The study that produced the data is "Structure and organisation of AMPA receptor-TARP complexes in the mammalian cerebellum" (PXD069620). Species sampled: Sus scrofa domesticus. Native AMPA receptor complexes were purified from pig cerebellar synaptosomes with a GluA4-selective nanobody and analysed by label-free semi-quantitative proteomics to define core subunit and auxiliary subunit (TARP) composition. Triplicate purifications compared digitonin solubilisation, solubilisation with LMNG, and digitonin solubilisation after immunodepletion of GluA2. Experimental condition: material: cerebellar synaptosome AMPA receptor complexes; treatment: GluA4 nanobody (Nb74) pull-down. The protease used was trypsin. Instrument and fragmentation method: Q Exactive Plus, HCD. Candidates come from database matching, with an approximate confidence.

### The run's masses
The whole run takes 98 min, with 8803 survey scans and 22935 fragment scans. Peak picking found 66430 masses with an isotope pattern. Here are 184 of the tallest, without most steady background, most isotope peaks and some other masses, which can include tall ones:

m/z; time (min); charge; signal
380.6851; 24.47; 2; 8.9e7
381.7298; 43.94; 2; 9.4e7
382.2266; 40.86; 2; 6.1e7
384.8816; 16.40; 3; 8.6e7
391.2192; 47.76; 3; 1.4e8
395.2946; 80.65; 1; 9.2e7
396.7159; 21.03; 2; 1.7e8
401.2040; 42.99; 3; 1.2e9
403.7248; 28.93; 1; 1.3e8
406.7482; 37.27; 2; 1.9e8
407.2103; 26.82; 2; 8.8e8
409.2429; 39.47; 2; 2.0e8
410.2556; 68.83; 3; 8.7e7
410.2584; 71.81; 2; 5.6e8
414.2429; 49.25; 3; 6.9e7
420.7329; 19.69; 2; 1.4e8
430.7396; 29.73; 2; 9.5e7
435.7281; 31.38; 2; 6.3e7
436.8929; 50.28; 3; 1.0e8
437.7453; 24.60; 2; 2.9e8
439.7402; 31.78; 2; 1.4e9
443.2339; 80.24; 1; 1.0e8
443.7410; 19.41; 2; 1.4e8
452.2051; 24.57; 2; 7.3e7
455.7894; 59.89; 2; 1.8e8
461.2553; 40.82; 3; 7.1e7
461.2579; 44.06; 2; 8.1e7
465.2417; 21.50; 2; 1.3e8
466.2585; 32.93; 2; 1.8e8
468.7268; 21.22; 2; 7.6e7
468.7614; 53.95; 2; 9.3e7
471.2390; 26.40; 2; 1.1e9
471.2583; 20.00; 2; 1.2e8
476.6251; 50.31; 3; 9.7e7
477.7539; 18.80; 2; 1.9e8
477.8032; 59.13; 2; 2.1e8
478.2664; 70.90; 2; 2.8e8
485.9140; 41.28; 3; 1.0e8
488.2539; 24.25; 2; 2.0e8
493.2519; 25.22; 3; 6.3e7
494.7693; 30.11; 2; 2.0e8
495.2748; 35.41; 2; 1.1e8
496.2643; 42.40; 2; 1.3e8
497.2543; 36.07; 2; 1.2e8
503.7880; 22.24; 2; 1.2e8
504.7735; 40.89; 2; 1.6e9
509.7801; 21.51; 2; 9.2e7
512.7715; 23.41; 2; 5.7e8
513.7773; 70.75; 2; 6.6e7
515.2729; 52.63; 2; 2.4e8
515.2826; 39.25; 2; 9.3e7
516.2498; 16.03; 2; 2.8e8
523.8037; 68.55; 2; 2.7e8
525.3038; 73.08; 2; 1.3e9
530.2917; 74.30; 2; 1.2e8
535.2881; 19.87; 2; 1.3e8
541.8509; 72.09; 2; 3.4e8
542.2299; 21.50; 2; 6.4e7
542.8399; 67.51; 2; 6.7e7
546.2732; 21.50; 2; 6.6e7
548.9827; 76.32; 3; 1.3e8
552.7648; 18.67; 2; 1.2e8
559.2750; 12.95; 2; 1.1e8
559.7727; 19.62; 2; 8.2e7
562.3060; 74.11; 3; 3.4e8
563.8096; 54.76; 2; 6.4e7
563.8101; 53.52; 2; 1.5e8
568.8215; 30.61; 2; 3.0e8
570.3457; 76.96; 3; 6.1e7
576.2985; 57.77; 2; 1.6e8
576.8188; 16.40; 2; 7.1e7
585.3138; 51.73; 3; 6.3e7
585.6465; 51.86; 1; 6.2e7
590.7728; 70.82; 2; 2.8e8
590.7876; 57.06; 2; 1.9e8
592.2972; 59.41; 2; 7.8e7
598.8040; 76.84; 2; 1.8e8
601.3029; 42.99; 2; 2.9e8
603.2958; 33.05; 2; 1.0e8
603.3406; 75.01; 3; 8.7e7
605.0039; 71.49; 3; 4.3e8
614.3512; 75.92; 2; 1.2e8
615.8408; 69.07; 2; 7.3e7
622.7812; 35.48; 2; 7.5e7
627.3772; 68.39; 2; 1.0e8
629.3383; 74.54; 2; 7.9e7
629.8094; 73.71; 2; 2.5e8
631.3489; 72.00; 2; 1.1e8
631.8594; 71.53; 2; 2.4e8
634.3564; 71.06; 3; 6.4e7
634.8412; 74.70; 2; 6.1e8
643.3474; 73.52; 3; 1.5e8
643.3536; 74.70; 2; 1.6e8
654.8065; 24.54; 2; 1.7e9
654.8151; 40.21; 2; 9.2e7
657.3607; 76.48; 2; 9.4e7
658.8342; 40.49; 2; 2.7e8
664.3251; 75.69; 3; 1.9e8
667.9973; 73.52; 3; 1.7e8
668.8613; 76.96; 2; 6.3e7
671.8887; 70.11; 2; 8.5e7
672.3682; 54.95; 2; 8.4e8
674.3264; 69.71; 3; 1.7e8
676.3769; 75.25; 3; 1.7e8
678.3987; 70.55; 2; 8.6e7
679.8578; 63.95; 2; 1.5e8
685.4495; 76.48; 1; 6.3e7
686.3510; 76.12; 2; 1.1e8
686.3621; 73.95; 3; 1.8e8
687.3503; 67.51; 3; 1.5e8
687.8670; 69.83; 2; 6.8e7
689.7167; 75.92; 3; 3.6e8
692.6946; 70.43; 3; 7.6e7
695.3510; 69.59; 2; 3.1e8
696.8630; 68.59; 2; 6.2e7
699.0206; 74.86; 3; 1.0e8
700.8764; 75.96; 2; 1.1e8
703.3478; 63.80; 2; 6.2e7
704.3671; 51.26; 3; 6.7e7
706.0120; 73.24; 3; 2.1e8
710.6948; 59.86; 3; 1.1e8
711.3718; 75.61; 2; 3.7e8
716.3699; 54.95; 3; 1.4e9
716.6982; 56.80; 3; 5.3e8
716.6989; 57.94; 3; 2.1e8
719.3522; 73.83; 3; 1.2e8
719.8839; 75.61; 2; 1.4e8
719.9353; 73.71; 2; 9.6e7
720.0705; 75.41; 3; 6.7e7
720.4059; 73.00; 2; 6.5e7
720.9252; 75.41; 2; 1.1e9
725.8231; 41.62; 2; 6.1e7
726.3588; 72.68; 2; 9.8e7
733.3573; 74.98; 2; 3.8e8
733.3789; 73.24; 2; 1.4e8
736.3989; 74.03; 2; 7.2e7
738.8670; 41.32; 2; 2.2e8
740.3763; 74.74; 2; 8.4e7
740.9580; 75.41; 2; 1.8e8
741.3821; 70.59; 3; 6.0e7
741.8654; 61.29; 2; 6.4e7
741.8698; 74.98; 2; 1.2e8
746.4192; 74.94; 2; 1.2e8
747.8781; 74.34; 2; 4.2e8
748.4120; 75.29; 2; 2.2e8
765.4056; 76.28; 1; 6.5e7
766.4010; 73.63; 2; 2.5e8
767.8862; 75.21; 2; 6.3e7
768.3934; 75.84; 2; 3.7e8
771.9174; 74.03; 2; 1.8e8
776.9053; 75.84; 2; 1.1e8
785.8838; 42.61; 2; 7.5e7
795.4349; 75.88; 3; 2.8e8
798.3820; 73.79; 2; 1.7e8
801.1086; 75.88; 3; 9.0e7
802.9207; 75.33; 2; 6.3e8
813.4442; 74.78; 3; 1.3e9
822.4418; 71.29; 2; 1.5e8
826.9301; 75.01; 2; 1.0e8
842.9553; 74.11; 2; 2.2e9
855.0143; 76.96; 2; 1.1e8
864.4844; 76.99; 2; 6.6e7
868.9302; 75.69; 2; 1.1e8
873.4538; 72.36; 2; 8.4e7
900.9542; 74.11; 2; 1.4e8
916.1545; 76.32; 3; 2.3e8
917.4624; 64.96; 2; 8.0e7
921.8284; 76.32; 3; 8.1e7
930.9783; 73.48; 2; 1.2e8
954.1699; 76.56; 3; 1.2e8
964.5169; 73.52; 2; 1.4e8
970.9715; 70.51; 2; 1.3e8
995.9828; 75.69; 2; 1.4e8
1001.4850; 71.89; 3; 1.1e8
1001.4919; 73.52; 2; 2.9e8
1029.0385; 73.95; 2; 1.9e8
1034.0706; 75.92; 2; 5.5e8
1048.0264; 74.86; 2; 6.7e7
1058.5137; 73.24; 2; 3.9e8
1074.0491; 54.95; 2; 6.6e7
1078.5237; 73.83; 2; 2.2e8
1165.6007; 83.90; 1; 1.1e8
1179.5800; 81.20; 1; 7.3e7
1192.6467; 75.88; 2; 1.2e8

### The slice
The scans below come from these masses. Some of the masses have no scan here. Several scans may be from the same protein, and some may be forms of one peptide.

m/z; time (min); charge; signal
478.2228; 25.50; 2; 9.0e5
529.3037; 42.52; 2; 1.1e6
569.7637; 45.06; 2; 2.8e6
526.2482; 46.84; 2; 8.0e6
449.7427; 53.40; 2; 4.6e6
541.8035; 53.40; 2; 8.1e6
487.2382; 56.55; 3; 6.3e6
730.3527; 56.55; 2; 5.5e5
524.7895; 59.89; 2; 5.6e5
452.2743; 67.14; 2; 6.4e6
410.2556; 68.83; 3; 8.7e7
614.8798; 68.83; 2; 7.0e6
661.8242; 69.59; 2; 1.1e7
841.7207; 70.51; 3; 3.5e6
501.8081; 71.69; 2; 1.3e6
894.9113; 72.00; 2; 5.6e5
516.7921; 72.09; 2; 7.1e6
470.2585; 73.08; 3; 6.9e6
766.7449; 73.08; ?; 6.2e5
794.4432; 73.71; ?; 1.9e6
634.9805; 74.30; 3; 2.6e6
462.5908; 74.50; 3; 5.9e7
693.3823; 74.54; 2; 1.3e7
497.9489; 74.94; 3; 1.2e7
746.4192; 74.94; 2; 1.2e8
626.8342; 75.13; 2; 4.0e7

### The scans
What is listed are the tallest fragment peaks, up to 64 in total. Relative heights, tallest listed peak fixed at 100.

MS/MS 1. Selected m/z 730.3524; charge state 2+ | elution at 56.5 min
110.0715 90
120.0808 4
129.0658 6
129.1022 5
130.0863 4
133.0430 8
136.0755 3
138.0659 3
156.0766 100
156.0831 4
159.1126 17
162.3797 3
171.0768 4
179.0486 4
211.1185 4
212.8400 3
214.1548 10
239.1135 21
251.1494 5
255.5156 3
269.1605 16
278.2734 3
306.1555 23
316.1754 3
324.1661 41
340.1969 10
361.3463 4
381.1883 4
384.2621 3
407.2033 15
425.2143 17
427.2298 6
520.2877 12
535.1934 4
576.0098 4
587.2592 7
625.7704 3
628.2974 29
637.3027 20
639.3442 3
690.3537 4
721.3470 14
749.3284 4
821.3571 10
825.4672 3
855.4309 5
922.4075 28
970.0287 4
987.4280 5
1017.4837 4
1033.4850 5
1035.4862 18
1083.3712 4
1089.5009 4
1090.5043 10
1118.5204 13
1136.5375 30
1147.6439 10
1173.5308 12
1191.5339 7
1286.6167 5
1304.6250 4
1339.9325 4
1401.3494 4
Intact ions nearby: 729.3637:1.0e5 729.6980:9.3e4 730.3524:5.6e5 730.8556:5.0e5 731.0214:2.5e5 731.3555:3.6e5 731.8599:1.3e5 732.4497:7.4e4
Ions assigned:
156.0766,y(1) +H
269.1605,y(2) +L
340.1969,y(3) +A
427.2298,y(4) +S
587.2592,y(5) +C[+57.0215]
821.3571,y(7) +SF
922.4075,y(8) +T
1035.4862,y(9) +L
1136.5375,y(10) +T
637.3027,y(11) 2+ +H
324.1661,b(3) +SVH
425.2143,b(4) +T
639.3442,b(6) +LT
1191.5339,b(11)
1304.6250,b(12) +L
138.0659,y(1)-H2O
251.1494,y(2)-H2O
1017.4837,y(9)-H2O
1118.5204,y(10)-H2O
628.2974,y(11)-H2O 2+
306.1555,b(3)-H2O
407.2033,b(4)-H2O
520.2877,b(5)-H2O
855.4309,b(8)-H2O
1173.5308,b(11)-H2O
1286.6167,b(12)-H2O
159.1126,a(2)
721.3470,precursor-H2O 2+
211.1185,int. HT-CO
239.1135,int. HT
110.0715,imm(H)
120.0808,imm(F)
133.0430,imm(C(cam))
Candidates: {"SVHTLTSFC[+57.0215]SALH": "99%"}

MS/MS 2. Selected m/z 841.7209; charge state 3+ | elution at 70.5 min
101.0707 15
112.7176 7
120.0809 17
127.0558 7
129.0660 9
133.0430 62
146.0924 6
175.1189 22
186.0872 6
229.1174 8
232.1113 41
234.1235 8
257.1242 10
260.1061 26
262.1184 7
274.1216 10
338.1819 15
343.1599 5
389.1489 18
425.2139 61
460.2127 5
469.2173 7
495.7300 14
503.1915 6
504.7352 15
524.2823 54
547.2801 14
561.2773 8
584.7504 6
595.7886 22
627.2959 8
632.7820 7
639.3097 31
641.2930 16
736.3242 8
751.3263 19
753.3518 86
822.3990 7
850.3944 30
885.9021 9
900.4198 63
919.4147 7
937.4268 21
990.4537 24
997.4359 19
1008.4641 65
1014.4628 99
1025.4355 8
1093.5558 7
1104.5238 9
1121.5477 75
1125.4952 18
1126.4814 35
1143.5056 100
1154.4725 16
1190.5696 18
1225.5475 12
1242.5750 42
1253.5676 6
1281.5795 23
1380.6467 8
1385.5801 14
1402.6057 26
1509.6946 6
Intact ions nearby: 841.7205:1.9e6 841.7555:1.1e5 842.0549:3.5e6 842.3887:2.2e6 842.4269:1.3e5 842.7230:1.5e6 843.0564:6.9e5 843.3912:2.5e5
Ions assigned:
175.1189,y(1) +R
338.1819,y(2) +Y
425.2139,y(3) +S
524.2823,y(4) +V
639.3097,y(5) +D
753.3518,y(6) +N
900.4198,y(7) +F
1014.4628,y(8) +N
1143.5056,y(9) +E
1242.5750,y(10) +V
1402.6057,y(11) +C[+57.0215]
129.0660,b(2) +AG
257.1242,b(3) +Q
751.3263,b(7)
850.3944,b(8) +V
937.4268,b(9) +S
469.2173,b(9) 2+
1008.4641,b(10) +A
504.7352,b(10) 2+
1121.5477,b(11) +I
561.2773,b(11) 2+
1281.5795,b(12) +C[+57.0215]
641.2930,b(12) 2+
1380.6467,b(13) +V
1509.6946,b(14) +E
885.9021,b(16) 2+ +NF
736.3242,y(6)-NH3
997.4359,y(8)-NH3
1125.4952,y(9)-H2O
1126.4814,y(9)-NH3
1225.5475,y(10)-NH3
1385.5801,y(11)-NH3
919.4147,b(9)-H2O
460.2127,b(9)-H2O 2+
990.4537,b(10)-H2O
495.7300,b(10)-H2O 2+
1104.5238,b(11)-NH3
632.7820,b(12)-NH3 2+
101.0707,a(2)
822.3990,a(8)
1093.5558,a(11)
186.0872,int. GQ
229.1174,int. VE
232.1113,int. C[+57.0215]V-CO
234.1235,int. NF-CO
260.1061,int. C[+57.0215]V
262.1184,int. NF
274.1216,int. IC[+57.0215]
343.1599,int. VEN
389.1489,int. C[+57.0215]VE
503.1915,int. C[+57.0215]VEN
120.0809,imm(F)
133.0430,imm(C(cam))
Candidates: {"AGQNGWHVSAIC[+57.0215]VENFNDVSYR": "99%"}

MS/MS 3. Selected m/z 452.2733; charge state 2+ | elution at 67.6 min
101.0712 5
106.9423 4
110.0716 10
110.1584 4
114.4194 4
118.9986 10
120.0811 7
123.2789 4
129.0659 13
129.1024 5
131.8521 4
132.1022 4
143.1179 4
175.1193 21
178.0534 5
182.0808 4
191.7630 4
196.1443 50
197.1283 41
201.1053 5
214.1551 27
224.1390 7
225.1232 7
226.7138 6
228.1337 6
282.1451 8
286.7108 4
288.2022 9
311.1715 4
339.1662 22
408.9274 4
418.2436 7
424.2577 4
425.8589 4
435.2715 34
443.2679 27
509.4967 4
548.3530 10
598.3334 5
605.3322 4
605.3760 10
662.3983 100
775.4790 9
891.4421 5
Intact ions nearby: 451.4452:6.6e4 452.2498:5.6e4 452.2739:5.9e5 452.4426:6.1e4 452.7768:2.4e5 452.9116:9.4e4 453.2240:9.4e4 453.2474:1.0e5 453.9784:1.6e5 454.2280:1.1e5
Ions assigned:
175.1193,y(1) +R
288.2022,y(2) +I
435.2715,y(3) +F
548.3530,y(4) +L
605.3760,y(5) +G
662.3983,y(6) +G
775.4790,y(7) +I
418.2436,y(3)-NH3
224.1390,b(2)-H2O
225.1232,b(2)-NH3
282.1451,b(3)-NH3
339.1662,b(4)-NH3
598.3334,b(6)-H2O
101.0712,a(1)
214.1551,a(2)
443.2679,precursor-H2O 2+
228.1337,int. IGG
120.0811,imm(F)
Candidates: {"QIGGLFIR": "99%"}

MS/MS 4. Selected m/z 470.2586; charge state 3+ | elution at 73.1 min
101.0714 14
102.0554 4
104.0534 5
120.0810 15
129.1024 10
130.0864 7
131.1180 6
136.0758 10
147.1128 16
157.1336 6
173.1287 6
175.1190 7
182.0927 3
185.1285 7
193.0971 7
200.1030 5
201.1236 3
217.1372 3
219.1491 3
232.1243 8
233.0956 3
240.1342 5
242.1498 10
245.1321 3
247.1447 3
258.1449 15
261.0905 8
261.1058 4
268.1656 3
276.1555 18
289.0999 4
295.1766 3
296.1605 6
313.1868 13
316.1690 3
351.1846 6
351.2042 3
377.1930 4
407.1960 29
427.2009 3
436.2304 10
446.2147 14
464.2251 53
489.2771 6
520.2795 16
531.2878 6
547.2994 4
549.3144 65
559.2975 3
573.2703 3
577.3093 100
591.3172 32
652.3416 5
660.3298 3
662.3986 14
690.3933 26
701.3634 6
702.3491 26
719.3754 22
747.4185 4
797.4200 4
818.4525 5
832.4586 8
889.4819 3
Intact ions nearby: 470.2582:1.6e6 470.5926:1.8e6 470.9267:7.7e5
Ions assigned:
147.1128,y(1) +K
276.1555,y(2) +E
407.1960,y(3) +M
520.2795,y(4) +I
591.3172,y(5) +A
296.1605,y(5) 2+
719.3754,y(6) +Q
832.4586,y(7) +L
377.1930,b(3) +RGY
464.2251,b(4) +S
577.3093,b(5) +I
690.3933,b(6) +L
818.4525,b(7) +Q
889.4819,b(8) +A
129.1024,y(1)-H2O
130.0864,y(1)-NH3
258.1449,y(2)-H2O
701.3634,y(6)-H2O
702.3491,y(6)-NH3
351.1846,y(6)-H2O 2+
446.2147,b(4)-H2O
559.2975,b(5)-H2O
436.2304,a(4)
549.3144,a(5)
662.3986,a(6)
157.1336,int. AI-CO
173.1287,int. SI-CO
185.1285,int. AI
200.1030,int. QA
201.1236,int. SI
217.1372,int. IM-CO
233.0956,int. ME-CO
242.1498,int. LQ
245.1321,int. IM
261.0905,int. ME
313.1868,int. LQA
316.1690,int. AIM
101.0714,imm(Q)
102.0554,imm(E)
104.0534,imm(M)
136.0758,imm(Y)
Candidates: {"RGYSILQAIMEK": "99%"}

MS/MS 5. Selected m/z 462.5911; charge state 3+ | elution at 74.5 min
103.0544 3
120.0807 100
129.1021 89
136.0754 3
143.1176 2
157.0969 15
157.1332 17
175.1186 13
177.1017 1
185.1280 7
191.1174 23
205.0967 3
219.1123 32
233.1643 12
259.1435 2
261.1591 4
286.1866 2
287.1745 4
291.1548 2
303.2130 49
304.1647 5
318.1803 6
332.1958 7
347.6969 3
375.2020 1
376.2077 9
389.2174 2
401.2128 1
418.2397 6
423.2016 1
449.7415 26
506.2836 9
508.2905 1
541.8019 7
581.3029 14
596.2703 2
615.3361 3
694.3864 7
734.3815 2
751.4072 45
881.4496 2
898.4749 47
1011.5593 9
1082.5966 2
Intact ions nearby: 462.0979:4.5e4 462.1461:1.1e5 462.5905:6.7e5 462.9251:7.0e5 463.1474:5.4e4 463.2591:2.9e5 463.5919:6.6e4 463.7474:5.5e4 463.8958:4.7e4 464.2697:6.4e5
Ions assigned:
175.1186,y(1) +R
303.2130,y(2) +K
418.2397,y(3) +D
581.3029,y(4) +Y
291.1548,y(4) 2+
694.3864,y(5) +L
347.6969,y(5) 2+
751.4072,y(6) +G
376.2077,y(6) 2+
898.4749,y(7) +F
449.7415,y(7) 2+
1011.5593,y(8) +I
506.2836,y(8) 2+
1082.5966,y(9) +A
541.8019,y(9) 2+
615.3361,y(10) 2+ +F
157.0969,b(2) +GV
304.1647,b(3) +F
375.2020,b(4) +A
286.1866,y(2)-NH3
401.2128,y(3)-NH3
734.3815,y(6)-NH3
881.4496,y(7)-NH3
129.1021,a(2)
157.1332,int. AI-CO
177.1017,int. FG-CO
185.1280,int. AI
191.1174,int. FA-CO
205.0967,int. FG
219.1123,int. FA
233.1643,int. IF-CO
261.1591,int. IF
318.1803,int. VFA
332.1958,int. FAI
389.2174,int. AIFG
120.0807,imm(F)
136.0754,imm(Y)
Candidates: {"GVFAIFGLYDKR": "99%"}

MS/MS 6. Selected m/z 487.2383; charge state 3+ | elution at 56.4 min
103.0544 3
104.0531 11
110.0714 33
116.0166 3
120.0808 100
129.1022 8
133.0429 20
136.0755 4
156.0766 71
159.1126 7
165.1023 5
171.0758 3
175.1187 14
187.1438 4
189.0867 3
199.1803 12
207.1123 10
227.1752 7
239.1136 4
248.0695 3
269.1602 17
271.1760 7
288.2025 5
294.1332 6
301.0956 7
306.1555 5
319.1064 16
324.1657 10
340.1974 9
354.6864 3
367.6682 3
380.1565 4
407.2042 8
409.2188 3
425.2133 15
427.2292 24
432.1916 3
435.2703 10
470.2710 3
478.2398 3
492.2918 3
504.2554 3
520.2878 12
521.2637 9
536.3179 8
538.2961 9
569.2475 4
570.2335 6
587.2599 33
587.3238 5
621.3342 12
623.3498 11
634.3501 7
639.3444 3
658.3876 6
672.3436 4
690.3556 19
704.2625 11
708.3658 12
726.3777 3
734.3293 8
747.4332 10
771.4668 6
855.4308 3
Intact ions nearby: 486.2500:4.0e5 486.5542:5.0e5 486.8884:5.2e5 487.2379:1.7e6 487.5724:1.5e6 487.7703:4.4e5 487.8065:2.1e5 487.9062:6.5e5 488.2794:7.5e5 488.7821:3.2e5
Same neutral mass as scan 1, in a different charge state and at about the same time. Shared peaks include scan 1's b(3), b(4), b(6), y(1), y(2), y(3), y(4) and y(5).
Ions assigned:
156.0766,y(1) +H
269.1602,y(2) +L
340.1974,y(3) +A
427.2292,y(4) +S
587.2599,y(5) +C[+57.0215]
294.1332,y(5) 2+
734.3293,y(6) +F
367.6682,y(6) 2+
324.1657,b(3) +SVH
425.2133,b(4) +T
538.2961,b(5) +L
639.3444,b(6) +T
726.3777,b(7) +S
409.2188,y(4)-H2O
569.2475,y(5)-H2O
306.1555,b(3)-H2O
407.2042,b(4)-H2O
520.2878,b(5)-H2O
621.3342,b(6)-H2O
708.3658,b(7)-H2O
354.6864,b(7)-H2O 2+
855.4308,b(8)-H2O
159.1126,a(2)
171.0758,int. TS-H2O
189.0867,int. TS
239.1136,int. HT
248.0695,int. C[+57.0215]S
301.0956,int. C[+57.0215]SA-H2O
319.1064,int. C[+57.0215]SA
432.1916,int. C[+57.0215]SAL
110.0714,imm(H)
120.0808,imm(F)
133.0429,imm(C(cam))
Candidates: {"SVHTLTSFC[+57.0215]SALH": "99%"}

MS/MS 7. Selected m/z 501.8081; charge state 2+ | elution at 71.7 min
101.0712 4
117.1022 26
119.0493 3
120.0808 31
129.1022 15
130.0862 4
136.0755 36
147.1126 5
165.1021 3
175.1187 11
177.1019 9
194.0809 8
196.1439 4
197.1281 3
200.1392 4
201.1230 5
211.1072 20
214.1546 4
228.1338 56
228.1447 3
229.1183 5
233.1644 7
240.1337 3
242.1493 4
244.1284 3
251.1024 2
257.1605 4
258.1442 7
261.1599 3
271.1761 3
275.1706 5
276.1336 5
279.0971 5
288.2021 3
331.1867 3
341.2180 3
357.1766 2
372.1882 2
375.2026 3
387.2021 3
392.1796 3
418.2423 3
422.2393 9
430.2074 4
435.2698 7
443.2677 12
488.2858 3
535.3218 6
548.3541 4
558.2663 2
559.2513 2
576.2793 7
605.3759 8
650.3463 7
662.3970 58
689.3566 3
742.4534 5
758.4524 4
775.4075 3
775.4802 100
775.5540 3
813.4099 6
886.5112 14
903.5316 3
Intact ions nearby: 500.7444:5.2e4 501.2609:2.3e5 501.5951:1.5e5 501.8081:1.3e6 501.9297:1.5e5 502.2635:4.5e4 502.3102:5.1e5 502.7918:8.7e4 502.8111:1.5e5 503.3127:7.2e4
Compared with scan 3, this peptide measures about 99.07 Da heavier. Shared peaks include that scan's y(1), y(2), y(3), y(4), y(5), y(6) and y(7).
Ions assigned:
175.1187,y(1) +R
288.2021,y(2) +I
435.2698,y(3) +F
548.3541,y(4) +L
605.3759,y(5) +G
662.3970,y(6) +G
775.4802,y(7) +I
903.5316,y(8) +Q
228.1338,b(2) +VQ
341.2180,b(3) +I
271.1761,y(2)-NH3
418.2423,y(3)-NH3
758.4524,y(7)-NH3
886.5112,y(8)-NH3
211.1072,b(2)-NH3
200.1392,a(2)
214.1546,int. QI-CO
233.1644,int. LF-CO
242.1493,int. QI
261.1599,int. LF
375.2026,int. GGLF
101.0712,imm(Q)
120.0808,imm(F)
Candidates: {"VQIGGLFIR": "99%"}

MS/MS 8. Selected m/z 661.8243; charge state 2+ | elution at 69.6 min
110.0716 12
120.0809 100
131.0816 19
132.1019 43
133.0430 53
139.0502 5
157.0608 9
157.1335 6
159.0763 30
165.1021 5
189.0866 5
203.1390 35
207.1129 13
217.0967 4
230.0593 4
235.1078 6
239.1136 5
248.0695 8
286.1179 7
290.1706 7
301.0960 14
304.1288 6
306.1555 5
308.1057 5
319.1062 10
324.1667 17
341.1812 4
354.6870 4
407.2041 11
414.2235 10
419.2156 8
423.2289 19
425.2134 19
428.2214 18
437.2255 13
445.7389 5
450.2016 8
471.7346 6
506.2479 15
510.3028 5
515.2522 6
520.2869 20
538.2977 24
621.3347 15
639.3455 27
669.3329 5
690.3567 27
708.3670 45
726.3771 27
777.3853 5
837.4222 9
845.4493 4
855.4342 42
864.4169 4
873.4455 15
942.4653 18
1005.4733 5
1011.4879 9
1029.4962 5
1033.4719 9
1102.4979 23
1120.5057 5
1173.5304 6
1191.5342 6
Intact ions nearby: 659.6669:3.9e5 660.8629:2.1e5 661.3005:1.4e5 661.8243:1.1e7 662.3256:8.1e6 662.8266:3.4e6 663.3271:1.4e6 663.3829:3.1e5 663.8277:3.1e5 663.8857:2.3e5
Against scan 1, this peptide measures about 137.06 Da lighter. Recurring here: scan 1's b(3), b(4), b(6) and b(11). Moved by the same mass: that scan's y(2) to 132.1019 (y(1) here), y(3) to 203.1390 (y(2) here), y(4) to 290.1706 (y(3) here), y(5) to 450.2016 (y(4) here).
Ions assigned:
132.1019,y(1) +L
203.1390,y(2) +A
290.1706,y(3) +S
450.2016,y(4) +C[+57.0215]
324.1667,b(3) +SVH
425.2134,b(4) +T
538.2977,b(5) +L
639.3455,b(6) +T
726.3771,b(7) +S
873.4455,b(8) +F
437.2255,b(8) 2+
1033.4719,b(9) +C[+57.0215]
1120.5057,b(10) +S
1191.5342,b(11) +A
306.1555,b(3)-H2O
407.2041,b(4)-H2O
520.2869,b(5)-H2O
621.3347,b(6)-H2O
708.3670,b(7)-H2O
354.6870,b(7)-H2O 2+
855.4342,b(8)-H2O
428.2214,b(8)-H2O 2+
1102.4979,b(10)-H2O
1173.5304,b(11)-H2O
510.3028,a(5)
845.4493,a(8)
131.0816,int. SA-CO
159.0763,int. SA
189.0866,int. TS
207.1129,int. SF-CO
217.0967,int. SF-H2O
230.0593,int. C[+57.0215]S-H2O
235.1078,int. SF
239.1136,int. HT
248.0695,int. C[+57.0215]S
301.0960,int. C[+57.0215]SA-H2O
308.1057,int. FC[+57.0215]
319.1062,int. C[+57.0215]SA
110.0716,imm(H)
120.0809,imm(F)
133.0430,imm(C(cam))
Candidates: {"SVHTLTSFC[+57.0215]SAL": "99%"}

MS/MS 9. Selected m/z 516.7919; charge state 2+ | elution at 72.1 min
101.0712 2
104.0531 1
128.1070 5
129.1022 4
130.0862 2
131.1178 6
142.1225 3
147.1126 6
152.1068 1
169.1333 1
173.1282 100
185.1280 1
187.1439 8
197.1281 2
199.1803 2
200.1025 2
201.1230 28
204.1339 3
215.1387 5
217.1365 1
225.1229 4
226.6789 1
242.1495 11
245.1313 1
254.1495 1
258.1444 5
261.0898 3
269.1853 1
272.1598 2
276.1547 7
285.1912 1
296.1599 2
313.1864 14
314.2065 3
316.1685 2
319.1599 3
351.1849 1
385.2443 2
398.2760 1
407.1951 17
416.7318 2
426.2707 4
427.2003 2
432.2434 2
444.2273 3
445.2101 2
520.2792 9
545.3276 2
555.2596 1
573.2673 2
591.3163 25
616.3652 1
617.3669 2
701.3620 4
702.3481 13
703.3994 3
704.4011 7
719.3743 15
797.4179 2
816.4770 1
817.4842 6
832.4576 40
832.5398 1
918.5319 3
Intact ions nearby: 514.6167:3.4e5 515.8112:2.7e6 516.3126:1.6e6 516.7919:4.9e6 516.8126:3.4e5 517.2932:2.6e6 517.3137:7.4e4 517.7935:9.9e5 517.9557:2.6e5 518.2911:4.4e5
Against scan 4, this peptide measures about 376.18 Da lighter. The peaks in common include that scan's y(1), y(2), y(3), y(4), y(5), y(5) 2+, y(6) and y(7). Shifted by that mass: scan 4's b(5) to 201.1230 (b(2) here), b(6) to 314.2065 (b(3) here).
Ions assigned:
147.1126,y(1) +K
276.1547,y(2) +E
407.1951,y(3) +M
520.2792,y(4) +I
591.3163,y(5) +A
296.1599,y(5) 2+
719.3743,y(6) +Q
832.4576,y(7) +L
416.7318,y(7) 2+
201.1230,b(2) +SI
314.2065,b(3) +L
129.1022,y(1)-H2O
130.0862,y(1)-NH3
258.1444,y(2)-H2O
701.3620,y(6)-H2O
702.3481,y(6)-NH3
351.1849,y(6)-H2O 2+
173.1282,a(2)
185.1280,int. AI
200.1025,int. QA
217.1365,int. IM-CO
242.1495,int. LQ
245.1313,int. IM
261.0898,int. ME
313.1864,int. LQA
316.1685,int. AIM
426.2707,int. ILQA
444.2273,int. QAIM
445.2101,int. AIME
101.0712,imm(Q)
104.0531,imm(M)
Candidates: {"SILQAIMEK": "99%"}

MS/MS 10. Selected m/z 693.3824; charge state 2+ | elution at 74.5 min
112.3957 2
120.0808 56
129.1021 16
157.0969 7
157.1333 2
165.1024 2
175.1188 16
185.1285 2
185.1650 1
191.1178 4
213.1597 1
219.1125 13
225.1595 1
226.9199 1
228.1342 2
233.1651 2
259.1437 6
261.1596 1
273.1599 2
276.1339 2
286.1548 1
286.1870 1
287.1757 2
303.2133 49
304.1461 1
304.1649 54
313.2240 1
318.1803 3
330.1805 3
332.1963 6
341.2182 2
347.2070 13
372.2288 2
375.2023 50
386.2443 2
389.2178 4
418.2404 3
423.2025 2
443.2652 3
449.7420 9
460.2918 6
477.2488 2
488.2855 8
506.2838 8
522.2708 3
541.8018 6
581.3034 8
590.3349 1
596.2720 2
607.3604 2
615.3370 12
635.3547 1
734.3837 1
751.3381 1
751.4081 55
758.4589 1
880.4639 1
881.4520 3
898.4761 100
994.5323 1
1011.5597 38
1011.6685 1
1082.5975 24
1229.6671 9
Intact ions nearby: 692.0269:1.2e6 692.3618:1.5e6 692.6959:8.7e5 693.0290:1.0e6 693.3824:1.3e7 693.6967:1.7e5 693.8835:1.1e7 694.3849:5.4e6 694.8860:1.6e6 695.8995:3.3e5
Same neutral mass as scan 5, at another charge and at about the same time. Shared peaks include that scan's y(6), y(7), y(7) 2+, y(8), y(8) 2+, y(9), y(9) 2+ and y(10) 2+.
Ions assigned:
175.1188,y(1) +R
303.2133,y(2) +K
418.2404,y(3) +D
581.3034,y(4) +Y
751.4081,y(6) +GL
898.4761,y(7) +F
449.7420,y(7) 2+
1011.5597,y(8) +I
506.2838,y(8) 2+
1082.5975,y(9) +A
541.8018,y(9) 2+
1229.6671,y(10) +F
615.3370,y(10) 2+
157.0969,b(2) +GV
304.1649,b(3) +F
375.2023,b(4) +A
488.2855,b(5) +I
635.3547,b(6) +F
286.1870,y(2)-NH3
734.3837,y(6)-NH3
880.4639,y(7)-H2O
881.4520,y(7)-NH3
994.5323,y(8)-NH3
286.1548,b(3)-H2O
129.1021,a(2)
347.2070,a(4)
460.2918,a(5)
607.3604,a(6)
157.1333,int. AI-CO
185.1285,int. AI
191.1178,int. FA-CO
219.1125,int. FA
233.1651,int. IF-CO
261.1596,int. IF
318.1803,int. VFA
332.1963,int. FAI
389.2178,int. AIFG
120.0808,imm(F)
Candidates: {"GVFAIFGLYDKR": "99%"}

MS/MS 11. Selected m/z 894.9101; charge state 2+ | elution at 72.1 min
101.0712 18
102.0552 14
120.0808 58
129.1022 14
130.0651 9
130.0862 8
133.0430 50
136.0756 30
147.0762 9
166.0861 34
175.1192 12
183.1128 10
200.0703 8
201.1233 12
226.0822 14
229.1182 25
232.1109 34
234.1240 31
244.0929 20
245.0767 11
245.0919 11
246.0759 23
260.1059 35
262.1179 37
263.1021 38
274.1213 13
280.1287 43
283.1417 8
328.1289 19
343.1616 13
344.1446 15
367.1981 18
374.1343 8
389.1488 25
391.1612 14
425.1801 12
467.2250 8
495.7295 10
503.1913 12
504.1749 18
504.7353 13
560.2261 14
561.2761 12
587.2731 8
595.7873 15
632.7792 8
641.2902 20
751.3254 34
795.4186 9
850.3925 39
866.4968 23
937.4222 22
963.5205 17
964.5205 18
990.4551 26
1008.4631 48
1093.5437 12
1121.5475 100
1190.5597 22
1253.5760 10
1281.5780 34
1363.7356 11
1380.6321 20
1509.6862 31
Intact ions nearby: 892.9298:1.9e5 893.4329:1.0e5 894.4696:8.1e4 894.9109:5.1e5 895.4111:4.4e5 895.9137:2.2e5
Relative to scan 2, the neutral mass is about 734.34 Da lighter. Recurring here: scan 2's b(9), b(10), b(10) 2+, b(11), b(11) 2+, b(12), b(12) 2+ and b(14). Moved by the same mass: scan 2's y(7) to 166.0861 (y(1) here), y(8) to 280.1287 (y(2) here).
Ions assigned:
166.0861,y(1) +F
280.1287,y(2) +N
751.3254,b(7)
850.3925,b(8) +V
937.4222,b(9) +S
1008.4631,b(10) +A
504.7353,b(10) 2+
1121.5475,b(11) +I
561.2761,b(11) 2+
1281.5780,b(12) +C[+57.0215]
641.2902,b(12) 2+
1509.6862,b(14) +VE
262.1179,y(2)-H2O
263.1021,y(2)-NH3
391.1612,y(3)-H2O
990.4551,b(10)-H2O
495.7295,b(10)-H2O 2+
632.7792,b(12)-NH3 2+
101.0712,a(2)
1253.5760,a(12)
201.1233,int. VE-CO
226.0822,int. EN-H2O
229.1182,int. VE
232.1109,int. C[+57.0215]V-CO
244.0929,int. EN
260.1059,int. C[+57.0215]V
274.1213,int. IC[+57.0215]
343.1616,int. VEN
389.1488,int. C[+57.0215]VE
503.1913,int. C[+57.0215]VEN
102.0552,imm(E)
120.0808,imm(F)
133.0430,imm(C(cam))
Candidates: {"AGQNGWHVSAIC[+57.0215]VENF": "99%"}

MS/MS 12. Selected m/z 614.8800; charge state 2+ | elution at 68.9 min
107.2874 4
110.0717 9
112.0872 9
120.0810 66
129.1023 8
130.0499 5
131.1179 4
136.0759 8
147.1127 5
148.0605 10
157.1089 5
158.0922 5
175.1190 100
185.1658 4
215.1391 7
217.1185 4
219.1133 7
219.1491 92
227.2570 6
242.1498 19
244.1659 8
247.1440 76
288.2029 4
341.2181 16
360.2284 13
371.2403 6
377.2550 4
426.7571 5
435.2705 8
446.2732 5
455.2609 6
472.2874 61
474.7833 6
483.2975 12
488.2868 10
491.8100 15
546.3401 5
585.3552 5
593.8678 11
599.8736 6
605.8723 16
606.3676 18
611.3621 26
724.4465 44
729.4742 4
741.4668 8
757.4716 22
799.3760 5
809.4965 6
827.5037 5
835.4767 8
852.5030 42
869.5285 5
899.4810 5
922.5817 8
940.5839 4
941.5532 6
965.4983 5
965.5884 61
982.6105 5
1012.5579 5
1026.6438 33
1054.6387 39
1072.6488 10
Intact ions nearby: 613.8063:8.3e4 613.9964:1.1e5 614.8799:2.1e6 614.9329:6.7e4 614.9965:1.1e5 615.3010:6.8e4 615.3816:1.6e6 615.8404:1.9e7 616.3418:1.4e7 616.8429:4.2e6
Ions assigned:
175.1190,y(1) +R
288.2029,y(2) +L
472.2874,y(4) +PS
741.4668,y(6) +LR
371.2403,y(6) 2+
869.5285,y(7) +Q
435.2705,y(7) 2+
982.6105,y(8) +L
491.8100,y(8) 2+
247.1440,b(2) +FV
360.2284,b(3) +L
488.2868,b(4) +Q
757.4716,b(6) +LR
941.5532,b(8) +PS
1054.6387,b(9) +L
157.1089,y(1)-H2O
158.0922,y(1)-NH3
455.2609,y(4)-NH3
611.3621,y(5)-NH3
724.4465,y(6)-NH3
852.5030,y(7)-NH3
426.7571,y(7)-NH3 2+
965.5884,y(8)-NH3
483.2975,y(8)-NH3 2+
219.1491,a(2)
729.4742,a(6)
1026.6438,a(9)
605.8723,precursor-H2O 2+
606.3676,precursor-NH3 2+
242.1498,int. LQ
341.2181,int. VLQ
112.0872,imm(R-NH3)
120.0810,imm(F)
Candidates: {"FVLQLRPSLR": "99%"}

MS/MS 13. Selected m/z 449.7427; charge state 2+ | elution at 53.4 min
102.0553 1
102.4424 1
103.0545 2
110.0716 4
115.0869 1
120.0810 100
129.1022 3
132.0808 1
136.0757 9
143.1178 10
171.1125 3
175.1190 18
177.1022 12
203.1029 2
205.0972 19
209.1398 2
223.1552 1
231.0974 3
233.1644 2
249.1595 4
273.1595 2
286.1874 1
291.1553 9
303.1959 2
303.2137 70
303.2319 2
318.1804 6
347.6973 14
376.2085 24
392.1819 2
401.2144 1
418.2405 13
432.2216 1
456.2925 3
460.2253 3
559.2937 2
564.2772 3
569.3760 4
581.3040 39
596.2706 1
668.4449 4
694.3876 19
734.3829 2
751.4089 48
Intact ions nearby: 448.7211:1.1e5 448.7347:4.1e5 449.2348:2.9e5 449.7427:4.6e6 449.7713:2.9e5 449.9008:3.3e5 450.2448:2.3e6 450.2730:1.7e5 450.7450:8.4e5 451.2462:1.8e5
Compared with scan 10, the neutral mass is about 487.28 Da lighter. Recurring here: that scan's y(1), y(2), y(3), y(4) and y(6).
Ions assigned:
175.1190,y(1) +R
303.2137,y(2) +K
418.2405,y(3) +D
581.3040,y(4) +Y
291.1553,y(4) 2+
694.3876,y(5) +L
347.6973,y(5) 2+
751.4089,y(6) +G
376.2085,y(6) 2+
205.0972,b(2) +FG
318.1804,b(3) +L
596.2706,b(5) +YD
286.1874,y(2)-NH3
401.2144,y(3)-NH3
564.2772,y(4)-NH3
734.3829,y(6)-NH3
177.1022,a(2)
143.1178,int. GL-CO
171.1125,int. GL
392.1819,int. LYD
120.0810,imm(F)
136.0757,imm(Y)
Candidates: {"FGLYDKR": "99%"}

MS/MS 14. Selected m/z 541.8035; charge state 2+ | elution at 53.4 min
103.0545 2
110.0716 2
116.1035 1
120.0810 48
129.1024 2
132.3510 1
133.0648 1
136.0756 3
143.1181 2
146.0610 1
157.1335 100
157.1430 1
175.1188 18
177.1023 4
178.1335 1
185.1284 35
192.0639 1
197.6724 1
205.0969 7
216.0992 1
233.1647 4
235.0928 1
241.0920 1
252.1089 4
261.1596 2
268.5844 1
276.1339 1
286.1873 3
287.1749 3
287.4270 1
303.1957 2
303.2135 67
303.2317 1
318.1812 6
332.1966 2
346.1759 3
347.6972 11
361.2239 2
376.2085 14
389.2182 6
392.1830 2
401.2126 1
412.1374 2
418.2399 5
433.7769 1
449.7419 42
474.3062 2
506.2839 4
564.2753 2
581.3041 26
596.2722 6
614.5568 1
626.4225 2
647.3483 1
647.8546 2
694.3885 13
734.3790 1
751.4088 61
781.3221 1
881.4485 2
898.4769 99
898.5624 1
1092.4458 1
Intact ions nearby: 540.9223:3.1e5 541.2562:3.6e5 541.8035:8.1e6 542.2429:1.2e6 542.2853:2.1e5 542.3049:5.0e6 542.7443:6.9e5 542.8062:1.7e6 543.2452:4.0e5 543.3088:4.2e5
Relative to scan 13, the neutral mass is about 184.12 Da heavier. The two peak together, so the shorter may have broken off the longer in the ion source. Shared peaks include scan 13's y(1), y(2), y(3), y(4), y(5), y(5) 2+, y(6) and y(6) 2+. Moved by the same mass: that scan's b(2) to 389.2182 (b(4) here).
Ions assigned:
175.1188,y(1) +R
303.2135,y(2) +K
418.2399,y(3) +D
581.3041,y(4) +Y
694.3885,y(5) +L
347.6972,y(5) 2+
751.4088,y(6) +G
376.2085,y(6) 2+
898.4769,y(7) +F
449.7419,y(7) 2+
506.2839,y(8) 2+ +I
185.1284,b(2) +AI
332.1966,b(3) +F
389.2182,b(4) +G
286.1873,y(2)-NH3
401.2126,y(3)-NH3
564.2753,y(4)-NH3
734.3790,y(6)-NH3
881.4485,y(7)-NH3
647.3483,b(6)-H2O
157.1335,a(2)
361.2239,a(4)
177.1023,int. FG-CO
205.0969,int. FG
233.1647,int. IF-CO
261.1596,int. IF
318.1812,int. IFG
392.1830,int. LYD
120.0810,imm(F)
136.0756,imm(Y)
Candidates: {"AIFGLYDKR": "99%"}

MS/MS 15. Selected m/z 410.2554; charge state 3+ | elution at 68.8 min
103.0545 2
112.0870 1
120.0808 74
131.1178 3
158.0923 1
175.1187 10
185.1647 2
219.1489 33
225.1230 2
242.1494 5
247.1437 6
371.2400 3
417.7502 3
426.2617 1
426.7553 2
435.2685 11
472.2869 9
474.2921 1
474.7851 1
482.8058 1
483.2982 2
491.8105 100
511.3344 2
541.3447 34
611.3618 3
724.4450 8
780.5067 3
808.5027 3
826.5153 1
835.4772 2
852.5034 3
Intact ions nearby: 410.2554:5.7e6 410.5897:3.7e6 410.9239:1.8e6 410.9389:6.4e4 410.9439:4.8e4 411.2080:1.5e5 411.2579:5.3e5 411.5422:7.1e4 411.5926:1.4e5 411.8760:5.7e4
Same neutral mass as scan 12, in a different charge state and at about the same time. Recurring here: that scan's b(2), y(1), y(4), y(6) 2+, y(7) 2+ and y(8) 2+.
Ions assigned:
175.1187,y(1) +R
472.2869,y(4) +PSL
371.2400,y(6) 2+ +LR
435.2685,y(7) 2+ +Q
491.8105,y(8) 2+ +L
541.3447,y(9) 2+ +V
247.1437,b(2) +FV
158.0923,y(1)-NH3
611.3618,y(5)-NH3
724.4450,y(6)-NH3
852.5034,y(7)-NH3
426.2617,y(7)-H2O 2+
426.7553,y(7)-NH3 2+
482.8058,y(8)-H2O 2+
483.2982,y(8)-NH3 2+
219.1489,a(2)
242.1494,int. LQ
511.3344,int. LQLR
112.0870,imm(R-NH3)
120.0808,imm(F)
Candidates: {"FVLQLRPSLR": "99%"}

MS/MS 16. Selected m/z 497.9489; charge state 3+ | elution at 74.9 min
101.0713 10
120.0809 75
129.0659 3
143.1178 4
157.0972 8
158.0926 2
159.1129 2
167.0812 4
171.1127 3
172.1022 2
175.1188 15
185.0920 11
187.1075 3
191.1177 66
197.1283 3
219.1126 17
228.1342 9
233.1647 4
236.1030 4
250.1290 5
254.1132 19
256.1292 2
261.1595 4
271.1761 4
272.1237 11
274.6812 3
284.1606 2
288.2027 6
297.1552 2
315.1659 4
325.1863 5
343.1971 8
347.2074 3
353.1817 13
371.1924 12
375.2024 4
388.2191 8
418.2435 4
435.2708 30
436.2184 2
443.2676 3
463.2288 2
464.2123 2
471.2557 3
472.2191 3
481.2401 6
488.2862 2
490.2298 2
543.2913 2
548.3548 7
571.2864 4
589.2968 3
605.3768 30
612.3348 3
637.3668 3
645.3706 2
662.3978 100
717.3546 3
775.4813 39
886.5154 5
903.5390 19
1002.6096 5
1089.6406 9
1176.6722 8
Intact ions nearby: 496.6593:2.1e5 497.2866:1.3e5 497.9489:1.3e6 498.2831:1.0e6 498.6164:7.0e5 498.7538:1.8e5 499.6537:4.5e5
Against scan 7, the neutral mass is about 489.22 Da heavier. Recurring here: that scan's y(1), y(2), y(3), y(4), y(5), y(6), y(7) and y(8). Moved by the same mass: that scan's b(2) to 717.3546 (b(7) here).
Ions assigned:
175.1188,y(1) +R
288.2027,y(2) +I
435.2708,y(3) +F
548.3548,y(4) +L
274.6812,y(4) 2+
605.3768,y(5) +G
662.3978,y(6) +G
775.4813,y(7) +I
903.5390,y(8) +Q
1002.6096,y(9) +V
1089.6406,y(10) +S
1176.6722,y(11) +S
637.3668,y(12) 2+ +P
219.1126,b(2) +AF
490.2298,b(5) +PSS
589.2968,b(6) +V
717.3546,b(7) +Q
158.0926,y(1)-NH3
271.1761,y(2)-NH3
418.2435,y(3)-NH3
645.3706,y(6)-NH3
886.5154,y(8)-NH3
472.2191,b(5)-H2O
571.2864,b(6)-H2O
191.1177,a(2)
143.1178,int. IG-CO
157.0972,int. PS-CO
159.1129,int. SV-CO
167.0812,int. PS-H2O
171.1127,int. IG
185.0920,int. PS
187.1075,int. SV
228.1342,int. VQ
233.1647,int. LF-CO
254.1132,int. PSS-H2O
261.1595,int. LF
272.1237,int. PSS
297.1552,int. SVQ-H2O
315.1659,int. SVQ
371.1924,int. PSSV
375.2024,int. GGLF
612.3348,int. PSSVQI
101.0713,imm(Q)
120.0809,imm(F)
Candidates: {"AFPSSVQIGGLFIR": "99%"}

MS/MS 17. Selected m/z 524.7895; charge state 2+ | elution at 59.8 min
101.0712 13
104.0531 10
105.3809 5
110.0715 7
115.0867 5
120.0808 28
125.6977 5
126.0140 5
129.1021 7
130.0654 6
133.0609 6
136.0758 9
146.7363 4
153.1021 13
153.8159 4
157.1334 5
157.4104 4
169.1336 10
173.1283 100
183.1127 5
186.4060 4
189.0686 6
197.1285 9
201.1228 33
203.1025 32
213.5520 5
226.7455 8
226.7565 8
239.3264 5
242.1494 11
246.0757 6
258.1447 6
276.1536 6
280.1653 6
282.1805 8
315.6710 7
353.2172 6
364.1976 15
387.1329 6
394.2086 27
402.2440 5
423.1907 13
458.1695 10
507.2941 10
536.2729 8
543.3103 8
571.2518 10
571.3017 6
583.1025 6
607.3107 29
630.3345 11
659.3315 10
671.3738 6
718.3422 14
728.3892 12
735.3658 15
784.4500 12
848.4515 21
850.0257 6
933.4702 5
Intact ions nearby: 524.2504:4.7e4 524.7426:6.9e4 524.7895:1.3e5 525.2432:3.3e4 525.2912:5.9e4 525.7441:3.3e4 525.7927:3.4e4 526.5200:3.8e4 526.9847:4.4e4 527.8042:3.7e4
Compared with scan 9, this peptide measures about 16.00 Da heavier. Recurring here: scan 9's b(2) and y(2). Moved by the same mass: scan 9's y(3) to 423.1907, y(4) to 536.2729, y(5) to 607.3107, y(6) to 735.3658, y(7) to 848.4515.
Ions assigned:
276.1536,y(2) +EK
423.1907,y(3) +M[+15.9949]
536.2729,y(4) +I
607.3107,y(5) +A
735.3658,y(6) +Q
848.4515,y(7) +L
201.1228,b(2) +SI
129.1021,y(1)-H2O
258.1447,y(2)-H2O
543.3103,y(5)-CH4SO
671.3738,y(6)-CH4SO
718.3422,y(6)-NH3
784.4500,y(7)-CH4SO
183.1127,b(2)-H2O
173.1283,a(2)
101.0712,imm(Q)
104.0531,imm(M)
Candidates: {"SILQAIM[+15.9949]EK": "99%"}

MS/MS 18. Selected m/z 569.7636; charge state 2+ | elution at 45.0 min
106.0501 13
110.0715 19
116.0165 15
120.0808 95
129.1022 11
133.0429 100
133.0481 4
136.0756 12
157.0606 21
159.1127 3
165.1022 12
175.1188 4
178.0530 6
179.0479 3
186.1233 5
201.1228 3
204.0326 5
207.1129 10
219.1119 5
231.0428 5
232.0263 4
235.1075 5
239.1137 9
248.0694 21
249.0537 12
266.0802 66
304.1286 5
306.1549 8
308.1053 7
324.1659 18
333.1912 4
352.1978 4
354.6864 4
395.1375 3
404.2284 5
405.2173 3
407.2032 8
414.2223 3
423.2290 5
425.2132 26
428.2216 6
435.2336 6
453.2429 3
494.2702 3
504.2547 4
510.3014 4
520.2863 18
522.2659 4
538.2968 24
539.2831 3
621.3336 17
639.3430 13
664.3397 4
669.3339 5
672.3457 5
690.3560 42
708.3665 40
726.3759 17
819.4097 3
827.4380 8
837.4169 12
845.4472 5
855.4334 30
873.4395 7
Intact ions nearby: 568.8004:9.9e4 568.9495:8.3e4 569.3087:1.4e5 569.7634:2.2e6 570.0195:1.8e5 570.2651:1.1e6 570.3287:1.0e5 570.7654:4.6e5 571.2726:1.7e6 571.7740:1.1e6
Against scan 8, this peptide measures about 184.12 Da lighter. The peaks in common include scan 8's b(3), b(4), b(5), b(6), b(7) and b(8). Shifted by that mass: scan 8's y(3) to 106.0501 (y(1) here), y(4) to 266.0802 (y(2) here).
Ions assigned:
106.0501,y(1) +S
266.0802,y(2) +C[+57.0215]
324.1659,b(3) +SVH
425.2132,b(4) +T
538.2968,b(5) +L
639.3430,b(6) +T
726.3759,b(7) +S
873.4395,b(8) +F
248.0694,y(2)-H2O
395.1375,y(3)-H2O
306.1549,b(3)-H2O
407.2032,b(4)-H2O
520.2863,b(5)-H2O
621.3336,b(6)-H2O
708.3665,b(7)-H2O
354.6864,b(7)-H2O 2+
855.4334,b(8)-H2O
428.2216,b(8)-H2O 2+
159.1127,a(2)
510.3014,a(5)
845.4472,a(8)
207.1129,int. SF-CO
235.1075,int. SF
239.1137,int. HT
308.1053,int. FC[+57.0215]
352.1978,int. HTL
453.2429,int. HTLT
110.0715,imm(H)
120.0808,imm(F)
133.0429,imm(C(cam))
Candidates: {"SVHTLTSFC[+57.0215]S": "99%"}

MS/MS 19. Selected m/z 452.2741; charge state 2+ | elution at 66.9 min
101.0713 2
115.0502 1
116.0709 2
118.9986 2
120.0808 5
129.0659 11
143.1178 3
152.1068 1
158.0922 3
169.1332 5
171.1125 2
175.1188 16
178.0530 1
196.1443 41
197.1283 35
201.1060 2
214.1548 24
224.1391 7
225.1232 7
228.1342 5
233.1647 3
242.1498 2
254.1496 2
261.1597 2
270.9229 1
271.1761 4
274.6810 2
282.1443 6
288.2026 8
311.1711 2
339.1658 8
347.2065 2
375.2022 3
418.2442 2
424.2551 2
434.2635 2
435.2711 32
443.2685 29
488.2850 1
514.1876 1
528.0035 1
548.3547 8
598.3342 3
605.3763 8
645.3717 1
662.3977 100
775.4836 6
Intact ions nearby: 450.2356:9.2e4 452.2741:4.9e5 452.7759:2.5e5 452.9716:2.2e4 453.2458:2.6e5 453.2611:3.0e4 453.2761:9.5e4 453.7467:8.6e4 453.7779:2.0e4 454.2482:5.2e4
The same precursor as scan 3. Shared peaks include that scan's y(1), y(2), y(3), y(4), y(5), y(6) and y(7).
Ions assigned:
175.1188,y(1) +R
288.2026,y(2) +I
435.2711,y(3) +F
548.3547,y(4) +L
274.6810,y(4) 2+
605.3763,y(5) +G
662.3977,y(6) +G
775.4836,y(7) +I
242.1498,b(2) +QI
158.0922,y(1)-NH3
418.2442,y(3)-NH3
645.3717,y(6)-NH3
224.1391,b(2)-H2O
225.1232,b(2)-NH3
282.1443,b(3)-NH3
339.1658,b(4)-NH3
598.3342,b(6)-H2O
101.0713,a(1)
214.1548,a(2)
271.1761,a(3)
443.2685,precursor-H2O 2+
115.0502,int. GG
143.1178,int. IG-CO
171.1125,int. IG
228.1342,int. IGG
233.1647,int. LF-CO
261.1597,int. LF
375.2022,int. GGLF
120.0808,imm(F)
Candidates: {"QIGGLFIR": "99%"}

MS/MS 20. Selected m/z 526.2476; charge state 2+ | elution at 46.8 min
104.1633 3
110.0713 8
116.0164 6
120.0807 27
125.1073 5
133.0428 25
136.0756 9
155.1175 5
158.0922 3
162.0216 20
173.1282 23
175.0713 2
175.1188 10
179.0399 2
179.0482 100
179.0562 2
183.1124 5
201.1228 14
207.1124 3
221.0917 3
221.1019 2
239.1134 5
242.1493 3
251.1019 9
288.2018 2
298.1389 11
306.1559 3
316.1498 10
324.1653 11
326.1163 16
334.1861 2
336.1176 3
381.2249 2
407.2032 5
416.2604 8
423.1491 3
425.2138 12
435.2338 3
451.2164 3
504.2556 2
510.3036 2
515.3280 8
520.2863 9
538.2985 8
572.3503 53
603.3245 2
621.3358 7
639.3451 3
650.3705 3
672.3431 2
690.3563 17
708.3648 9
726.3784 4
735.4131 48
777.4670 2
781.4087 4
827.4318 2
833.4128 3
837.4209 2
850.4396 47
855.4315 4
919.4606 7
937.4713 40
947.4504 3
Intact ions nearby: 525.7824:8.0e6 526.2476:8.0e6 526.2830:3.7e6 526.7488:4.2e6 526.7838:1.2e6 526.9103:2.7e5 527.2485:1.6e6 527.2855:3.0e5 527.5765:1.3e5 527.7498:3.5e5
Relative to scan 18, the neutral mass is about 87.03 Da lighter. Recurring here: scan 18's b(3), b(4), b(5), b(6) and b(7). Shifted by that mass: that scan's y(2) to 179.0482 (y(1) here).
Ions assigned:
179.0482,y(1) +C[+57.0215]
326.1163,y(2) +F
324.1653,b(3) +SVH
425.2138,b(4) +T
538.2985,b(5) +L
639.3451,b(6) +T
726.3784,b(7) +S
306.1559,b(3)-H2O
407.2032,b(4)-H2O
520.2863,b(5)-H2O
621.3358,b(6)-H2O
708.3648,b(7)-H2O
855.4315,b(8)-H2O
510.3036,a(5)
110.0713,imm(H)
120.0807,imm(F)
133.0428,imm(C(cam))
Candidates: {"SVHTLTSFC[+57.0215]": "99%"}

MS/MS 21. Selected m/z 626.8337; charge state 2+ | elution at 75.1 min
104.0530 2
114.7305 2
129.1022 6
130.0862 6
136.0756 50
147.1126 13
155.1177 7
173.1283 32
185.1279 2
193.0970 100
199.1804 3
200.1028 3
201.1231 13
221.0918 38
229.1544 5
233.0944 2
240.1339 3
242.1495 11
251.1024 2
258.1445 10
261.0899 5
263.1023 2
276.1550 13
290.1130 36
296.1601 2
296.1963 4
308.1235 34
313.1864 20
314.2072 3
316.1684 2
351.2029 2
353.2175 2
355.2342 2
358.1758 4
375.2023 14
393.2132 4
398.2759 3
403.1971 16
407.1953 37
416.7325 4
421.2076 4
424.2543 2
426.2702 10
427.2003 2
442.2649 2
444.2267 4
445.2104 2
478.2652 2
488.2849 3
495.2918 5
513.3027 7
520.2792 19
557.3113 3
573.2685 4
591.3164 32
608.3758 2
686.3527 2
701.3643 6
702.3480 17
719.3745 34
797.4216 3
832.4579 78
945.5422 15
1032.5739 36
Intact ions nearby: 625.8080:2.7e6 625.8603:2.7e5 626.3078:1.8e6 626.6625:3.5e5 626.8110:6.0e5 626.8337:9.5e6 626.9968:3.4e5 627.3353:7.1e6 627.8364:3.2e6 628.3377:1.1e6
Compared with scan 4, the neutral mass is about 156.10 Da lighter. The peaks in common include that scan's y(1), y(2), y(3), y(4), y(5), y(5) 2+, y(6) and y(7). Moved by the same mass: that scan's b(3) to 221.0918 (b(2) here), b(4) to 308.1235 (b(3) here), b(5) to 421.2076 (b(4) here).
Ions assigned:
147.1126,y(1) +K
276.1550,y(2) +E
407.1953,y(3) +M
520.2792,y(4) +I
591.3164,y(5) +A
296.1601,y(5) 2+
719.3745,y(6) +Q
832.4579,y(7) +L
416.7325,y(7) 2+
945.5422,y(8) +I
1032.5739,y(9) +S
221.0918,b(2) +GY
308.1235,b(3) +S
421.2076,b(4) +I
129.1022,y(1)-H2O
130.0862,y(1)-NH3
258.1445,y(2)-H2O
701.3643,y(6)-H2O
702.3480,y(6)-NH3
290.1130,b(3)-H2O
403.1971,b(4)-H2O
193.0970,a(2)
393.2132,a(4)
173.1283,int. SI-CO
185.1279,int. AI
200.1028,int. QA
201.1231,int. SI
233.0944,int. ME-CO
242.1495,int. LQ
251.1024,int. YS
261.0899,int. ME
296.1963,int. SIL-H2O
313.1864,int. LQA
314.2072,int. SIL
316.1684,int. AIM
355.2342,int. ILQ
426.2702,int. ILQA
442.2649,int. SILQ
444.2267,int. QAIM
445.2104,int. AIME
104.0530,imm(M)
136.0756,imm(Y)
Candidates: {"GYSILQAIMEK": "99%"}

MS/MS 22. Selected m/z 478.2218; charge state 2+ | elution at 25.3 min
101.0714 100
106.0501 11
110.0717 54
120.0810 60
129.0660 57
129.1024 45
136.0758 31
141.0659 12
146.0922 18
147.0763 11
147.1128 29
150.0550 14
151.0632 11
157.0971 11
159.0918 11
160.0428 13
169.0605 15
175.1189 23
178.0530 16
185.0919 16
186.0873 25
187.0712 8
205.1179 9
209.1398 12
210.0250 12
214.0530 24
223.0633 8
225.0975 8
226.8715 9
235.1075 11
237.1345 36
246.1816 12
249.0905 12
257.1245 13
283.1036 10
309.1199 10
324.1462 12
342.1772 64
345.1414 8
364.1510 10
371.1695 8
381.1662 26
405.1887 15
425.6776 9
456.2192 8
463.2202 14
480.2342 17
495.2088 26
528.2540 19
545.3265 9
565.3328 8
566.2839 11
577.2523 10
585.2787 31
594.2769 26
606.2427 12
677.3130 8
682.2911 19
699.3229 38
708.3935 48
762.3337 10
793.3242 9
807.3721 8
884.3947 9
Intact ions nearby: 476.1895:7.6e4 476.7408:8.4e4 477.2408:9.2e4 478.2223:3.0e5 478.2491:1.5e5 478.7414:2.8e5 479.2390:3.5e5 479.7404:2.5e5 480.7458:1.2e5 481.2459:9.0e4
Ions assigned:
106.0501,y(1) +S
205.1179,y(2) +V
342.1772,y(3) +H
528.2540,y(4) +W
585.2787,y(5) +G
699.3229,y(6) +N
884.3947,y(8) +GQ
129.0660,b(2) +AG
257.1245,b(3) +Q
371.1695,b(4) +N
682.2911,y(6)-NH3
405.1887,y(7)-H2O 2+
101.0714,a(2)
381.1662,int. GWH
480.2342,int. GWHV
495.2088,int. NGWH
110.0717,imm(H)
159.0918,imm(W)
Candidates: {"AGQNGWHVS": "99%"}

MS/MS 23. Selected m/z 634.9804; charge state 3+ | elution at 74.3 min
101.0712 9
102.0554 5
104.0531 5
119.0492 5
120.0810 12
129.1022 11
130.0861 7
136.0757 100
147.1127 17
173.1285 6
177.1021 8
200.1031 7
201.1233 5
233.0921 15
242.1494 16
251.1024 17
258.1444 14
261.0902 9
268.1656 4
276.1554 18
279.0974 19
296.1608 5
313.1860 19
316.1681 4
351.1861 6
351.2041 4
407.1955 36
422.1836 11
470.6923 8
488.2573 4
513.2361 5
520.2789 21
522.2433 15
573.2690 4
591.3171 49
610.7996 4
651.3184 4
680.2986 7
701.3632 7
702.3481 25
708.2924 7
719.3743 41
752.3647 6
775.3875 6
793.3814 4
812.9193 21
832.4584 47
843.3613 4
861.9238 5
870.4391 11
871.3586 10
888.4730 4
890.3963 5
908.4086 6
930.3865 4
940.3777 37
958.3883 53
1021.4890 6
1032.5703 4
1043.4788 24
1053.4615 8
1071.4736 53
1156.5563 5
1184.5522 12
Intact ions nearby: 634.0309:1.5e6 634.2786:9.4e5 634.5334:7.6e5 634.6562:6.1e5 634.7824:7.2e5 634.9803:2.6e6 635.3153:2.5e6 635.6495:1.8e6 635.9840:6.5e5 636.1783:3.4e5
Compared with scan 4, this peptide measures about 494.17 Da heavier. Recurring here: that scan's y(1), y(2), y(3), y(4), y(5), y(5) 2+, y(6) and y(7). Moved by the same mass: that scan's b(3) to 871.3586 (b(7) here), b(4) to 958.3883 (b(8) here), b(5) to 1071.4736 (b(9) here), b(6) to 1184.5522 (b(10) here).
Ions assigned:
147.1127,y(1) +K
276.1554,y(2) +E
407.1955,y(3) +M
520.2789,y(4) +I
591.3171,y(5) +A
296.1608,y(5) 2+
719.3743,y(6) +Q
832.4584,y(7) +L
1032.5703,y(9) +SI
812.9193,y(14) 2+
870.4391,y(15) 2+ +D
279.0974,b(2) +YD
708.2924,b(6)
871.3586,b(7) +Y
958.3883,b(8) +S
1071.4736,b(9) +I
1184.5522,b(10) +L
129.1022,y(1)-H2O
130.0861,y(1)-NH3
258.1444,y(2)-H2O
701.3632,y(6)-H2O
702.3481,y(6)-NH3
351.1861,y(6)-H2O 2+
861.9238,y(15)-NH3 2+
261.0902,b(2)-H2O
940.3777,b(8)-H2O
470.6923,b(8)-H2O 2+
1053.4615,b(9)-H2O
251.1024,a(2)
680.2986,a(6)
843.3613,a(7)
1043.4788,a(9)
1156.5563,a(10)
173.1285,int. SI-CO
200.1031,int. QA
201.1233,int. SI
242.1494,int. LQ
313.1860,int. LQA
316.1681,int. AIM
101.0712,imm(Q)
102.0554,imm(E)
104.0531,imm(M)
136.0757,imm(Y)
Candidates: {"YDTDRGYSILQAIMEK": "99%"}

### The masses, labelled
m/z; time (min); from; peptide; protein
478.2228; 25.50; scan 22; AGQNGWHVS; Glutamate receptor (A0A480ECV5)
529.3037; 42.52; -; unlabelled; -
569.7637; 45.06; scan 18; SVHTLTSFC[+57.0215]S; Glutamate receptor (A0A480ECV5)
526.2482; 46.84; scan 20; SVHTLTSFC[+57.0215]; Glutamate receptor (A0A480ECV5)
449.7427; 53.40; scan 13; FGLYDKR; Glutamate receptor (A0A480ECV5)
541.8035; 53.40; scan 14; AIFGLYDKR; Glutamate receptor (A0A480ECV5)
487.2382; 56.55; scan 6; SVHTLTSFC[+57.0215]SALH; Glutamate receptor (A0A480ECV5)
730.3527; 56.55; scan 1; SVHTLTSFC[+57.0215]SALH; Glutamate receptor (A0A480ECV5)
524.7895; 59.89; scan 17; SILQAIM[+15.9949]EK; Glutamate receptor (A0A480ECV5)
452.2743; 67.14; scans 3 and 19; QIGGLFIR; Glutamate receptor (A0A480ECV5)
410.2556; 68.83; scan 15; FVLQLRPSLR; Glutamate receptor (A0A480ECV5)
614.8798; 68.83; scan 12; FVLQLRPSLR; Glutamate receptor (A0A480ECV5)
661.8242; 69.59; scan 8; SVHTLTSFC[+57.0215]SAL; Glutamate receptor (A0A480ECV5)
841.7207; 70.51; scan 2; AGQNGWHVSAIC[+57.0215]VENFNDVSYR; Glutamate receptor (A0A480ECV5)
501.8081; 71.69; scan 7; VQIGGLFIR; Glutamate receptor (A0A480ECV5)
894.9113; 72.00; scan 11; AGQNGWHVSAIC[+57.0215]VENF; Glutamate receptor (A0A480ECV5)
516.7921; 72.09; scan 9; SILQAIMEK; Glutamate receptor (A0A480ECV5)
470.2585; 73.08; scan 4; RGYSILQAIMEK; Glutamate receptor (A0A480ECV5)
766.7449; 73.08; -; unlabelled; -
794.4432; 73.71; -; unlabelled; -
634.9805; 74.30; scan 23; YDTDRGYSILQAIMEK; Glutamate receptor (A0A480ECV5)
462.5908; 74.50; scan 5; GVFAIFGLYDKR; Glutamate receptor (A0A480ECV5)
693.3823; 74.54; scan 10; GVFAIFGLYDKR; Glutamate receptor (A0A480ECV5)
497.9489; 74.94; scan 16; AFPSSVQIGGLFIR; Glutamate receptor (A0A480ECV5)
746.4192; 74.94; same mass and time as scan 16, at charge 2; AFPSSVQIGGLFIR; Glutamate receptor (A0A480ECV5)
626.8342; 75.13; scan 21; GYSILQAIMEK; Glutamate receptor (A0A480ECV5)

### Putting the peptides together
- Scans 1, 2, 3, 4, 5, 6, 7, 8, 9, 10, 11, 12, 13, 14, 15, 16, 17, 18, 19, 20, 21, 22 and 23: 18 peptides of Glutamate receptor (A0A480ECV5). These scans cover residues 22-35, 90-114, 130-139 and 158-195 of its 902 residues.